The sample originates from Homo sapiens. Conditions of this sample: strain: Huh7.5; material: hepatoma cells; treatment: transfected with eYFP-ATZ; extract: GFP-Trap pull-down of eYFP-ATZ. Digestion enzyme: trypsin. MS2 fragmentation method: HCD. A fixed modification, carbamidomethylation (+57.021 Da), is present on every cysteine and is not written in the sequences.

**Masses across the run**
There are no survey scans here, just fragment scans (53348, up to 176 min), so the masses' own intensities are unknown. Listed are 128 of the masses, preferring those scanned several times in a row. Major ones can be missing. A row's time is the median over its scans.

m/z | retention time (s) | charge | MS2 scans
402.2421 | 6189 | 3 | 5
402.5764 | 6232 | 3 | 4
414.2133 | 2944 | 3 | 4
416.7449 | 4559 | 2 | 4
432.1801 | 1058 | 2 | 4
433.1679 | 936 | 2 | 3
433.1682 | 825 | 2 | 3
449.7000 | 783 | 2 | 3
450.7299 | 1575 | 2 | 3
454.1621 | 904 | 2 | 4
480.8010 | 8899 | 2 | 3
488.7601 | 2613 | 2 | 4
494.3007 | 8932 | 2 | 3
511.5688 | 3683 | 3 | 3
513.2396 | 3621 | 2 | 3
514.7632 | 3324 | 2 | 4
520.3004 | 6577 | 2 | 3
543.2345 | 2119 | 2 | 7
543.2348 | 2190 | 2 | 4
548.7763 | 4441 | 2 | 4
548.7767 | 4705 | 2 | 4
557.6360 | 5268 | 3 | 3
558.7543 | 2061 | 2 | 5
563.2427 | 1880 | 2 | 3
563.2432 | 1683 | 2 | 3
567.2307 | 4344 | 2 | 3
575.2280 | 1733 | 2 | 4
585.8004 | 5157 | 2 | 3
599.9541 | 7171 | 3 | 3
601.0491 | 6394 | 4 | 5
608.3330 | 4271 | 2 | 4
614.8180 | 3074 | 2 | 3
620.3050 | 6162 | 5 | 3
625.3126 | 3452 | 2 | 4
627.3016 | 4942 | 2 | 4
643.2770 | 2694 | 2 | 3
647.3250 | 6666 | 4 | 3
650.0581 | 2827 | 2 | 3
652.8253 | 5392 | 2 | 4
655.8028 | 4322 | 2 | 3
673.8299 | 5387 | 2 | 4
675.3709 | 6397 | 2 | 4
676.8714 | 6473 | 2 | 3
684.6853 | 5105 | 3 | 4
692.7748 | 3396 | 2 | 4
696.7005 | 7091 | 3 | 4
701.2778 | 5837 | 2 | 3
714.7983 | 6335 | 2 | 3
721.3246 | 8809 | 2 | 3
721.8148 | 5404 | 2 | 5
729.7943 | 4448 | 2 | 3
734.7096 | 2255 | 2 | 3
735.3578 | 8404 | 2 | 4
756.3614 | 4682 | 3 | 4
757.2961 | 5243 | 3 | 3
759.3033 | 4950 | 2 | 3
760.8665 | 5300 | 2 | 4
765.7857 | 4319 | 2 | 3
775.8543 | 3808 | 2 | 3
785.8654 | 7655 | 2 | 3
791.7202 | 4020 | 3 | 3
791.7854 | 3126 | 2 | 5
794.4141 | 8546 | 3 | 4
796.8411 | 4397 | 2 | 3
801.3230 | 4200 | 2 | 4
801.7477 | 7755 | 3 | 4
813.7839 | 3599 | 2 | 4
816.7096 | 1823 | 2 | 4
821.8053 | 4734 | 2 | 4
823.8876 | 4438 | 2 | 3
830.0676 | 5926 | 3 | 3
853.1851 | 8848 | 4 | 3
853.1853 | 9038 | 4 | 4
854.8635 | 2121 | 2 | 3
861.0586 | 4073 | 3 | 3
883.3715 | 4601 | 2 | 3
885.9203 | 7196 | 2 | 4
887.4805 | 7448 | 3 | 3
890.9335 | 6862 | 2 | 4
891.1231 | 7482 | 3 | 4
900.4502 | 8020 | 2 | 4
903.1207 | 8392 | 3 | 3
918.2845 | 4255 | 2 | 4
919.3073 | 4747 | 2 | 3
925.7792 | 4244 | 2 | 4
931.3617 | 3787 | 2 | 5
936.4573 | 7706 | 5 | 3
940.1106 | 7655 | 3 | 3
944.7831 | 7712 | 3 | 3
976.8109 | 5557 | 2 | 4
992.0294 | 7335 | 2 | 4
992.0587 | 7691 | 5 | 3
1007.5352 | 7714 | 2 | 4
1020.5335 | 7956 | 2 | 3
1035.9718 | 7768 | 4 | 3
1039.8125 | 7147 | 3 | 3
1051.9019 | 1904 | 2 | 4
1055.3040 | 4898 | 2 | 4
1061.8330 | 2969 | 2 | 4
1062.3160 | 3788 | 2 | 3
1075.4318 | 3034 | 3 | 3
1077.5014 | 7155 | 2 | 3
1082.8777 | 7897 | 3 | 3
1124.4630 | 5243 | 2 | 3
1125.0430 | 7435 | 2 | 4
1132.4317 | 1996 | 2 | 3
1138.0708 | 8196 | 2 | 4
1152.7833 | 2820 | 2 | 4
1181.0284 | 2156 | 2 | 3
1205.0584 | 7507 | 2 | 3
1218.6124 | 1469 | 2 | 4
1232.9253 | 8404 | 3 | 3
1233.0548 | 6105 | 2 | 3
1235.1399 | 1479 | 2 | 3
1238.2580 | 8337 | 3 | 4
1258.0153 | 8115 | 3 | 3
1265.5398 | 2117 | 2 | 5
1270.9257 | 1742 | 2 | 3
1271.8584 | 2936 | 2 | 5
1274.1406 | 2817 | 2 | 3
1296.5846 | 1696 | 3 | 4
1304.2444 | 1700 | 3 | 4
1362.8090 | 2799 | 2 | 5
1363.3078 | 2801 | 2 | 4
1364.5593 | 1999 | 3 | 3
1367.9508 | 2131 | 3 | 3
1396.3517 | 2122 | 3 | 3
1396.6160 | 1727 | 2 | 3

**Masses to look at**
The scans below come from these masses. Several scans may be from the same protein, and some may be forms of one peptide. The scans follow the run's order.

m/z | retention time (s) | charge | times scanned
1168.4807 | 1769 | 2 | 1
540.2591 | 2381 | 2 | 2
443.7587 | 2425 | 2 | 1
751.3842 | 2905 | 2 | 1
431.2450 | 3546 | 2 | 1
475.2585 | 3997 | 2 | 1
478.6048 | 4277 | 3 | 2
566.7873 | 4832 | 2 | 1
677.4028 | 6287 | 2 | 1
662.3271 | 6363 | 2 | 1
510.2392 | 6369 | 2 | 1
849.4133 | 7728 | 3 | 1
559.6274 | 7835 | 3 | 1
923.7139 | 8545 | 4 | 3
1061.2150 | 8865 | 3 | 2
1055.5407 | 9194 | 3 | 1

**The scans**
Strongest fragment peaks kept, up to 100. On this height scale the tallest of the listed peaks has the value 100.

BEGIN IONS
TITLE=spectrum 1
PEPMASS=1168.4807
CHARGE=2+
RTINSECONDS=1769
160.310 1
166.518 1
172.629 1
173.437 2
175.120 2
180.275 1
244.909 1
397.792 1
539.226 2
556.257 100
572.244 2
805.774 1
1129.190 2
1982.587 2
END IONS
Possible peptides: {"TLPEDEETPEQEM[+15.9949]EETPCR": "possible"}
Protein: Bone marrow proteoglycan (PRG2, P13727), if the peptide is right
Peak annotations: 175.120 [y1], 556.257 [b5]

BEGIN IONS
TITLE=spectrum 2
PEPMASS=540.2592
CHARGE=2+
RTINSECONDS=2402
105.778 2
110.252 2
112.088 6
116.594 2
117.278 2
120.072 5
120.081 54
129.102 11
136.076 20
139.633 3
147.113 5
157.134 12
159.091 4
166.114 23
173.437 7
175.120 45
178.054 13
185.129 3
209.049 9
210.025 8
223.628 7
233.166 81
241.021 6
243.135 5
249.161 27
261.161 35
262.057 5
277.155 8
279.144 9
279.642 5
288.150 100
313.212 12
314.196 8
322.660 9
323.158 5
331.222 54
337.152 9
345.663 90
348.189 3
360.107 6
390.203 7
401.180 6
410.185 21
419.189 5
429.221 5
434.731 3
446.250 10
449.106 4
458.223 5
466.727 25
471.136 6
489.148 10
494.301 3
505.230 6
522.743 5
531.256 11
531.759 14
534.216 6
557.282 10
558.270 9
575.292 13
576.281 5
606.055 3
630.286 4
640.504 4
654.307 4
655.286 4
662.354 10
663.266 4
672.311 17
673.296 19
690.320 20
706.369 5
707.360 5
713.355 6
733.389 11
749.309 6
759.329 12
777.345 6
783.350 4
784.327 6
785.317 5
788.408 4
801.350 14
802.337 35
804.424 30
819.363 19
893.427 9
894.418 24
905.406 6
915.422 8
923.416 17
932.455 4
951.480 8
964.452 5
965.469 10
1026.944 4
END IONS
Possible peptides: {"FLEN[+0.9840]EDRR": "confident"}
Protein: Alpha-1-antitrypsin (SERPINA1, P01009)
Peak annotations: 112.088 [R-NH3 immonium], 120.081 [F immonium], 175.120 [y1], 233.166 [a2], 243.135 [LE internal], 261.161 [b2], 279.144 [y4-H2O 2+], 288.150 [y4 2+], 313.212 [y2-H2O], 314.196 [y2-NH3], 331.222 [y2], 337.152 [y5-NH3 2+], 345.663 [y5 2+], 360.107 [N[+0.9840]ED internal], 390.203 [b3], 401.180 [y6-H2O 2+], 410.185 [y6 2+], 429.221 [y3-NH3], 446.250 [y3], 466.727 [y7 2+], 489.148 [EN[+0.9840]ED internal], 505.230 [b4], 531.256 [precursor-H2O 2+], 531.759 [precursor-H2O 2+ iso1], 557.282 [y4-H2O], 558.270 [y4-NH3], 575.292 [y4], 672.311 [y5-H2O], 673.296 [y5-NH3], 690.320 [y5], 749.309 [b6], 801.350 [y6-H2O], 802.337 [y6-NH3], 819.363 [y6], 905.406 [b7], 915.422 [y7-NH3], 932.455 [y7]

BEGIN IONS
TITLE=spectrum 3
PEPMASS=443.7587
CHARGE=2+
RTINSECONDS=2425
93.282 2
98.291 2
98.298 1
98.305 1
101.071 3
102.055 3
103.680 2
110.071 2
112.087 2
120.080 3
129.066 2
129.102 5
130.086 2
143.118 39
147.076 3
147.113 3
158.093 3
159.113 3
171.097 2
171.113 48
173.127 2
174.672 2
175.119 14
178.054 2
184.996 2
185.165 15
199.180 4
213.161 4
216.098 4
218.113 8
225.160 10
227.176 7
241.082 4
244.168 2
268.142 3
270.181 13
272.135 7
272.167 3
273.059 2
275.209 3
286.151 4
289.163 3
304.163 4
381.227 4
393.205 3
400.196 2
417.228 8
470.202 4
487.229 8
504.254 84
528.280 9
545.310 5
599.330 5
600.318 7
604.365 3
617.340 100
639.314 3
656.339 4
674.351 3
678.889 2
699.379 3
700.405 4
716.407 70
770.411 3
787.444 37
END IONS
Possible peptides: {"VAVLSQNR": "confident"}
Protein: Acetyl-CoA acetyltransferase, cytosolic (ACAT2, Q9BWD1)
Peak annotations: 101.071 [Q immonium], 112.087 [R-NH3 immonium], 143.118 [a2], 158.093 [y1-NH3], 171.113 [b2], 175.119 [y1], 185.165 [VL-CO internal], 213.161 [VL internal], 216.098 [SQ internal], 270.181 [b3], 272.135 [y2-NH3], 289.163 [y2], 400.196 [y3-NH3], 417.228 [y3], 487.229 [y4-NH3], 504.254 [y4], 599.330 [y5-H2O], 600.318 [y5-NH3], 617.340 [y5], 699.379 [y6-NH3], 716.407 [y6], 770.411 [y7-NH3], 787.444 [y7]

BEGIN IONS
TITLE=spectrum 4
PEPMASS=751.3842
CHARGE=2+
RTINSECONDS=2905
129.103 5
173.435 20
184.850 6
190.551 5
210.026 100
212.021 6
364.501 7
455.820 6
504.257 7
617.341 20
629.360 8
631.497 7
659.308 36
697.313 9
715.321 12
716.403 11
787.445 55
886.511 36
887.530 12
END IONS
Relative to scan 3, the neutral mass is about 615.25 Da heavier. The peaks in common include that scan's y4, y5, y6 and y7.
Possible peptides: {"EDQDKVAVLSQNR": "confident"}
Protein: Acetyl-CoA acetyltransferase, cytosolic (ACAT2, Q9BWD1)
Peak annotations: 504.257 [y4], 617.341 [y5], 629.360 [y11 2+], 697.313 [b6-H2O], 715.321 [b6], 716.403 [y6], 787.445 [y7], 886.511 [y8]

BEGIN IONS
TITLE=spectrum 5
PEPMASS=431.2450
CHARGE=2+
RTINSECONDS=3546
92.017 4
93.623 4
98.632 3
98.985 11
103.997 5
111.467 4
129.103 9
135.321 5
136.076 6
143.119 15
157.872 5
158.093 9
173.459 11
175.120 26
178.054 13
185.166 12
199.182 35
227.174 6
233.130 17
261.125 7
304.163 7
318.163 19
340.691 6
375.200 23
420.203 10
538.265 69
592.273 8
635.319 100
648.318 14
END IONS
Possible peptides: {"LLPYAER": "confident"}
Protein: Proteasome activator complex subunit 4 (PSME4, Q14997)
Peak annotations: 136.076 [Y immonium], 158.093 [y1-NH3], 175.120 [y1], 199.182 [a2], 227.174 [b2], 261.125 [y4-NH3 2+], 304.163 [y2], 318.163 [y5 2+], 375.200 [y3], 538.265 [y4], 635.319 [y5]

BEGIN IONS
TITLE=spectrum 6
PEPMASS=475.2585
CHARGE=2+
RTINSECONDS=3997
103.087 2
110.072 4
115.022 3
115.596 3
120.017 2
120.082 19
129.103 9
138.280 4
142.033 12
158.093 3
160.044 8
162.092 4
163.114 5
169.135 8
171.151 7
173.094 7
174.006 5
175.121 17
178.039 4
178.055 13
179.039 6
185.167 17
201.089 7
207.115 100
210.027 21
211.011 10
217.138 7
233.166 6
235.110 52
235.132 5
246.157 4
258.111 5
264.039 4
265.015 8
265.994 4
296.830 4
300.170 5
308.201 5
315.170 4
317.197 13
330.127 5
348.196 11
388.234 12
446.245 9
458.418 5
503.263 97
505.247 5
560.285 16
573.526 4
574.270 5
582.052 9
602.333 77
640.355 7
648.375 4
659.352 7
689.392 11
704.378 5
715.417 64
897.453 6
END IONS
Possible peptides: {"SFLVGEAAR": "confident"}
Protein: Peroxisomal acyl-coenzyme A oxidase 1 (ACOX1, Q15067)
Peak annotations: 120.082 [F immonium], 158.093 [y1-NH3], 173.094 [EA-CO internal], 175.121 [y1], 201.089 [EA internal], 207.115 [a2], 235.110 [b2], 246.157 [y2], 258.111 [GEA internal], 300.170 [y3-NH3], 317.197 [y3], 348.196 [b3], 446.245 [y4], 503.263 [y5], 602.333 [y6], 715.417 [y7]

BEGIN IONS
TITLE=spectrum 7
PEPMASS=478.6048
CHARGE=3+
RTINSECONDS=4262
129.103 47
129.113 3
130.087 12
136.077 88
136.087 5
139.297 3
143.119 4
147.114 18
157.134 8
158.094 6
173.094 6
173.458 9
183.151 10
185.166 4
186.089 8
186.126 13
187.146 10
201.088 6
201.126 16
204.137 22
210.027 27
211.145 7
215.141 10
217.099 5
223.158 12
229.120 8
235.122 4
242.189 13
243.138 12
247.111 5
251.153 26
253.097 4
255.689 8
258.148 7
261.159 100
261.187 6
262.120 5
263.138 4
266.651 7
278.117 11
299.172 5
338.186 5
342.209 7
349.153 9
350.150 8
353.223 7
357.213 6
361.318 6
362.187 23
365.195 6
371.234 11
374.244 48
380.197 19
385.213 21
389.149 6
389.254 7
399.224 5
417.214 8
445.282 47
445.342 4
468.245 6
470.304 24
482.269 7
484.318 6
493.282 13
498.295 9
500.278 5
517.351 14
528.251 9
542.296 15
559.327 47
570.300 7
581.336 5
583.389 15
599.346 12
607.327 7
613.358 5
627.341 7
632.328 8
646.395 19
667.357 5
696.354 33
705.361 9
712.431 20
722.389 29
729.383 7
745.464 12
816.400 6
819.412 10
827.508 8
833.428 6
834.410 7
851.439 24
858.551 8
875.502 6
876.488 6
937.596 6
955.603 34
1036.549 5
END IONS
Possible peptides: {"LKEVLEYNAIGGK": "confident"}
Protein: Farnesyl pyrophosphate synthase (FDPS, P14324)
Peak annotations: 129.103 [y1-H2O], 130.087 [y1-NH3], 136.077 [Y immonium], 147.114 [y1], 158.094 [NA-CO internal], 186.089 [NA internal], 186.126 [y2-H2O], 201.126 [EV-CO internal], 204.137 [y2], 215.141 [LE-CO internal], 229.120 [EV internal], 242.189 [b2], 243.138 [LE internal], 258.148 [KE internal], 261.159 [y3], 278.117 [YN internal], 342.209 [EVL internal], 349.153 [YNA internal], 353.223 [b3-H2O], 357.213 [y4-NH3], 371.234 [b3], 374.244 [y4], 417.214 [y8-H2O 2+], 445.282 [y5], 470.304 [b4], 542.296 [y6-NH3], 559.327 [y6], 583.389 [b5], 607.327 [b11-NH3 2+], 705.361 [y7-NH3], 712.431 [b6], 722.389 [y7], 833.428 [y8-H2O], 834.410 [y8-NH3], 851.439 [y8], 875.502 [b7]

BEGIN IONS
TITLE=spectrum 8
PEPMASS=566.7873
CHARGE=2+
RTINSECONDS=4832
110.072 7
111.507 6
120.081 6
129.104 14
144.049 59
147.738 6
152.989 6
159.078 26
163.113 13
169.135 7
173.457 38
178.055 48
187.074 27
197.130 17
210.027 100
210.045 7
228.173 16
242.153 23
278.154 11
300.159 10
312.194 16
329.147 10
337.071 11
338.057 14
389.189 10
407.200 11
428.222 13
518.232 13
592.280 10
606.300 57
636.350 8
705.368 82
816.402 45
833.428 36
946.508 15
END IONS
Possible peptides: {"DALQVAQEMK": "confident"}
Protein: Ras-related protein Rab-34 (RAB34, Q9BZG1)
Peak annotations: 129.104 [y1-H2O], 159.078 [a2], 187.074 [b2], 242.153 [LQ internal], 278.154 [y2], 300.159 [b3], 329.147 [AQE internal], 389.189 [y3-H2O], 407.200 [y3], 428.222 [b4], 518.232 [y4-NH3], 606.300 [y5], 705.368 [y6], 816.402 [y7-NH3], 833.428 [y7], 946.508 [y8]

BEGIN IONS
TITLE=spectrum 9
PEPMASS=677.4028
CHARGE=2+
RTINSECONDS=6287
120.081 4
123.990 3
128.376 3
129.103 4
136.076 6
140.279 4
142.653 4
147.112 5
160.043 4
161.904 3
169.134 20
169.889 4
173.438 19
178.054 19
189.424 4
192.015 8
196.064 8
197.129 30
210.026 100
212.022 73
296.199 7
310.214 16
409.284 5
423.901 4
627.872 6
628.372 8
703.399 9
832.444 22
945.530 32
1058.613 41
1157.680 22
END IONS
Possible peptides: {"VPVLLEEQSIVK": "confident"}
Protein: CTP synthase 2 (CTPS2, Q9NRF8)
Peak annotations: 129.103 [y1-H2O], 147.112 [y1], 169.134 [a2], 197.129 [b2], 296.199 [b3], 310.214 [PVL internal], 409.284 [b4], 627.872 [y11 2+], 628.372 [y11 2+ iso1], 703.399 [y6], 832.444 [y7], 945.530 [y8], 1058.613 [y9], 1157.680 [y10]

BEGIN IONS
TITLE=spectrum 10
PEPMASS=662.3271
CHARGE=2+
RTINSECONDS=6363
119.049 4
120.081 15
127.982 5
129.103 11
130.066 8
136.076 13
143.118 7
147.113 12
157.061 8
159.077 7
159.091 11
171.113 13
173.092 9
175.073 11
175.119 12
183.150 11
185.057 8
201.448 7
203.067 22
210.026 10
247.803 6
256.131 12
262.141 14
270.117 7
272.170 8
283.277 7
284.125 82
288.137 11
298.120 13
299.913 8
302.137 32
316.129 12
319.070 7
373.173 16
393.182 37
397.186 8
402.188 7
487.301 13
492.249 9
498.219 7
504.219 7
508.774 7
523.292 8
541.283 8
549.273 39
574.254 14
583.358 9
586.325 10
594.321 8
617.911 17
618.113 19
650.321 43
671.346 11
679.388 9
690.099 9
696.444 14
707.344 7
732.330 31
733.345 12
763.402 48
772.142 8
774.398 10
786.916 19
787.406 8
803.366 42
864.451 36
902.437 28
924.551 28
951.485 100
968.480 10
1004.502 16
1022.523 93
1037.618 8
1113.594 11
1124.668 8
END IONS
Possible peptides: {"DSVASTITGVMDK": "confident"}
Protein: Perilipin-2 (PLIN2, Q99541)
Peak annotations: 129.103 [y1-H2O], 143.118 [VA-CO internal], 147.113 [y1], 159.077 [AS internal], 171.113 [VA internal], 175.073 [a2], 185.057 [b2-H2O], 203.067 [b2], 262.141 [y2], 284.125 [b3-H2O], 288.137 [GVM internal], 302.137 [b3], 373.173 [b4], 393.182 [y3], 492.249 [y4], 549.273 [y5], 650.321 [y6], 763.402 [y7], 864.451 [y8], 951.485 [y9], 1004.502 [y10-H2O], 1022.523 [y10]

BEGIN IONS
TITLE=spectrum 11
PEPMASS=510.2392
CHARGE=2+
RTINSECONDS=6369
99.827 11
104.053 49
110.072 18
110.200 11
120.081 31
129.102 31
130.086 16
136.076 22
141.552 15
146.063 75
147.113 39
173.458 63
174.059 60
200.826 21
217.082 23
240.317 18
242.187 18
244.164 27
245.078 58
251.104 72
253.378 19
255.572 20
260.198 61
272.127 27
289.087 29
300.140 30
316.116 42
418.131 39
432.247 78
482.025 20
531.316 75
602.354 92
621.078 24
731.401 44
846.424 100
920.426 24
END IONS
Possible peptides: {"[+42.0106]-MDEAVGDLK": "confident"}
Protein: Pachytene checkpoint protein 2 homolog (TRIP13, Q15645)
Peak annotations: 104.053 [M immonium], 129.102 [y1-H2O], 130.086 [y1-NH3], 146.063 [a1], 147.113 [y1], 174.059 [b1], 217.082 [DE-CO internal], 242.187 [y2-H2O], 245.078 [DE internal], 260.198 [y2], 272.127 [VGD internal], 289.087 [b2], 316.116 [DEA internal], 418.131 [b3], 432.247 [y4], 531.316 [y5], 602.354 [y6], 731.401 [y7], 846.424 [y8]

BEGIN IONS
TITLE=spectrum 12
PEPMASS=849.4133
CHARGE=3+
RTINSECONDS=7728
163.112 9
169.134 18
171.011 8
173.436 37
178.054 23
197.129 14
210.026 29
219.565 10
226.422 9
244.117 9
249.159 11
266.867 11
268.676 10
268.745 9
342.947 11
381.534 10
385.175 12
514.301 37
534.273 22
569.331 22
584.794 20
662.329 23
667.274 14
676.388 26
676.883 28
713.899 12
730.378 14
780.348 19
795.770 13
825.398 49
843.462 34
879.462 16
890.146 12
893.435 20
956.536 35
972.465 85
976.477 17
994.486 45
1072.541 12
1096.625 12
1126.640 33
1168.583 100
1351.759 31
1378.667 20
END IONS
Possible peptides: {"DPSETHILTPASEPVFYQVMER": "probable"}
Protein: Arylsulfatase L (ARSL, P51690)
Peak annotations: 169.134 [PV-CO internal], 197.129 [PV internal], 385.175 [PASE internal], 534.273 [y4], 584.794 [y9 2+], 662.329 [y5], 667.274 [b6], 780.348 [b7], 825.398 [y6], 893.435 [b8], 972.465 [y7], 976.477 [b9-H2O], 994.486 [b9], 1168.583 [y9], 1378.667 [b13]

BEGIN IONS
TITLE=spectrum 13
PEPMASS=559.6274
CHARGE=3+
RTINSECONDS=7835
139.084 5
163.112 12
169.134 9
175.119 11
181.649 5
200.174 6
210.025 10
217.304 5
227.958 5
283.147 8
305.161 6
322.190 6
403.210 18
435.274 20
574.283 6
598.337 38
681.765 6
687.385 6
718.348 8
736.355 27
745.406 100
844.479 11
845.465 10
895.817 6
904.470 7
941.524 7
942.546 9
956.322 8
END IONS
Possible peptides: {"LDKESYPVFYLFR": "confident"}
Protein: Endoplasmic reticulum resident protein 29 (ERP29, P30040)
Peak annotations: 175.119 [y1], 305.161 [y2-NH3], 322.190 [y2], 435.274 [y3], 598.337 [y4], 718.348 [b6-H2O], 736.355 [b6], 745.406 [y5], 844.479 [y6], 941.524 [y7]

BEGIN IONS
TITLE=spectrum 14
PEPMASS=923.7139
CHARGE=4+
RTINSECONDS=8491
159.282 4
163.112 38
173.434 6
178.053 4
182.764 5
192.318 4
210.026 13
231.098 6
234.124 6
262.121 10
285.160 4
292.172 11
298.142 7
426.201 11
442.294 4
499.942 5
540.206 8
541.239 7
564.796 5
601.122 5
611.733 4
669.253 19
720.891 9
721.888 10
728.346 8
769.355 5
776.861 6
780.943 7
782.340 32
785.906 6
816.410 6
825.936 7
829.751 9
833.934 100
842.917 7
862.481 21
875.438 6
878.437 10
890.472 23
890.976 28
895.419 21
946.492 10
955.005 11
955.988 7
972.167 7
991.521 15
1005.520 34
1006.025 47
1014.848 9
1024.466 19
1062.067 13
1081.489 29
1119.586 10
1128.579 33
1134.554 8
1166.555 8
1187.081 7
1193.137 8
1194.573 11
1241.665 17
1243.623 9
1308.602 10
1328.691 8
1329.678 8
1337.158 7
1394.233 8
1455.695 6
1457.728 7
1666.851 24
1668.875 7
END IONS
Possible peptides: {"ADTHDEILEGLNFNLTEIPEAQIHEGFQELLR": "confident"}
Protein: Alpha-1-antitrypsin (SERPINA1, P01009)
Peak annotations: 231.098 [TE internal], 234.124 [NF-CO internal], 262.121 [NF internal], 298.142 [PEA internal], 426.201 [PEAQ internal], 540.206 [b5], 541.239 [b10 2+], 564.796 [y9 2+], 669.253 [b6], 720.891 [y12 2+], 728.346 [b13 2+], 776.861 [b14-NH3 2+], 782.340 [b7], 833.934 [y14 2+], 862.481 [y7], 890.472 [y15 2+], 890.976 [y15 2+ iso1], 895.419 [b8], 946.492 [y16-NH3 2+], 955.005 [y16 2+], 991.521 [y8], 1005.520 [y17 2+], 1006.025 [y17 2+ iso1], 1024.466 [b9], 1062.067 [y18 2+], 1081.489 [b10], 1128.579 [y9], 1194.573 [b11], 1241.665 [y10], 1308.602 [b12], 1455.695 [b13], 1666.851 [y14]

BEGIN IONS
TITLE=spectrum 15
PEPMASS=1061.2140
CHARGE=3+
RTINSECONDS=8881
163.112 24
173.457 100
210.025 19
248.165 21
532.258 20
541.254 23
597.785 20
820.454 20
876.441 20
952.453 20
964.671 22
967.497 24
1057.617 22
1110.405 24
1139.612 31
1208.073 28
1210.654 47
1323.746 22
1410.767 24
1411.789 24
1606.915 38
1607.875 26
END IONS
Possible peptides: {"QLAHQSNSTNIFFSPVSIATAFAMLSLGTK": "probable"}
Protein: Alpha-1-antitrypsin (SERPINA1, P01009)
Peak annotations: 248.165 [y2], 532.258 [b10-H2O 2+], 541.254 [b10 2+], 597.785 [b11 2+], 820.454 [y8], 1139.612 [y11], 1210.654 [y12], 1323.746 [y13], 1410.767 [y14], 1606.915 [y16]

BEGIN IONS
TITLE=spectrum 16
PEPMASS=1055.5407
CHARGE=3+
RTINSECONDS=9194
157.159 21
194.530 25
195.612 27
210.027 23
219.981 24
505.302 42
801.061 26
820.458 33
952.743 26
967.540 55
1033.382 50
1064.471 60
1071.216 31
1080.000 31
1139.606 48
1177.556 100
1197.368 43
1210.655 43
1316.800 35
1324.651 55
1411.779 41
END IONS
Compared with scan 15, the neutral mass is about 17.02 Da lighter. Shared peaks include that scan's y8, y11 and y12.
Possible peptides: {"[-17.0265]-QLAHQSNSTNIFFSPVSIATAFAMLSLGTK": "probable"}
Protein: Alpha-1-antitrypsin (SERPINA1, P01009)
Peak annotations: 505.302 [y5], 820.458 [y8], 967.540 [y9], 1064.471 [b10], 1139.606 [y11], 1177.556 [b11], 1210.655 [y12], 1324.651 [b12]

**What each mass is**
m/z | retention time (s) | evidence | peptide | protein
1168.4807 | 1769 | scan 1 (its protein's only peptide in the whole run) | TLPEDEETPEQEM[+15.9949]EETPCR (uncertain) | PRG2, if the peptide is right (rests on one peptide)
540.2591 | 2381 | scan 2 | FLEN[+0.9840]EDRR | SERPINA1
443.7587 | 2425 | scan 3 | VAVLSQNR | ACAT2
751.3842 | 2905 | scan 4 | EDQDKVAVLSQNR | ACAT2
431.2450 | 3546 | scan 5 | LLPYAER | PSME4
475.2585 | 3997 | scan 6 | SFLVGEAAR | ACOX1
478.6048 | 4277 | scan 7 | LKEVLEYNAIGGK | FDPS
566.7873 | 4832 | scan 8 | DALQVAQEMK | RAB34
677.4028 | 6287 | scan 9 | VPVLLEEQSIVK | CTPS2
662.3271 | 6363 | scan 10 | DSVASTITGVMDK | PLIN2
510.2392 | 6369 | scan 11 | [+42.0106]-MDEAVGDLK | TRIP13
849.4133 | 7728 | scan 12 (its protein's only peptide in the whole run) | DPSETHILTPASEPVFYQVMER | ARSL (rests on one peptide)
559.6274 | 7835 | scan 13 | LDKESYPVFYLFR | ERP29
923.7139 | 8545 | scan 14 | ADTHDEILEGLNFNLTEIPEAQIHEGFQELLR | SERPINA1
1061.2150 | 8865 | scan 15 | QLAHQSNSTNIFFSPVSIATAFAMLSLGTK | SERPINA1
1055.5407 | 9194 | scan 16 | [-17.0265]-QLAHQSNSTNIFFSPVSIATAFAMLSLGTK | SERPINA1

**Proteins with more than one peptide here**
- Scans 2, 14, 15 and 16: 3 peptides of Alpha-1-antitrypsin (SERPINA1, P01009). These scans cover residues 64-125 and 299-306 of its 418 residues.
- Scans 3 and 4: 2 peptides of Acetyl-CoA acetyltransferase, cytosolic (ACAT2, Q9BWD1). These scans cover residues 176-188 of its 397 residues.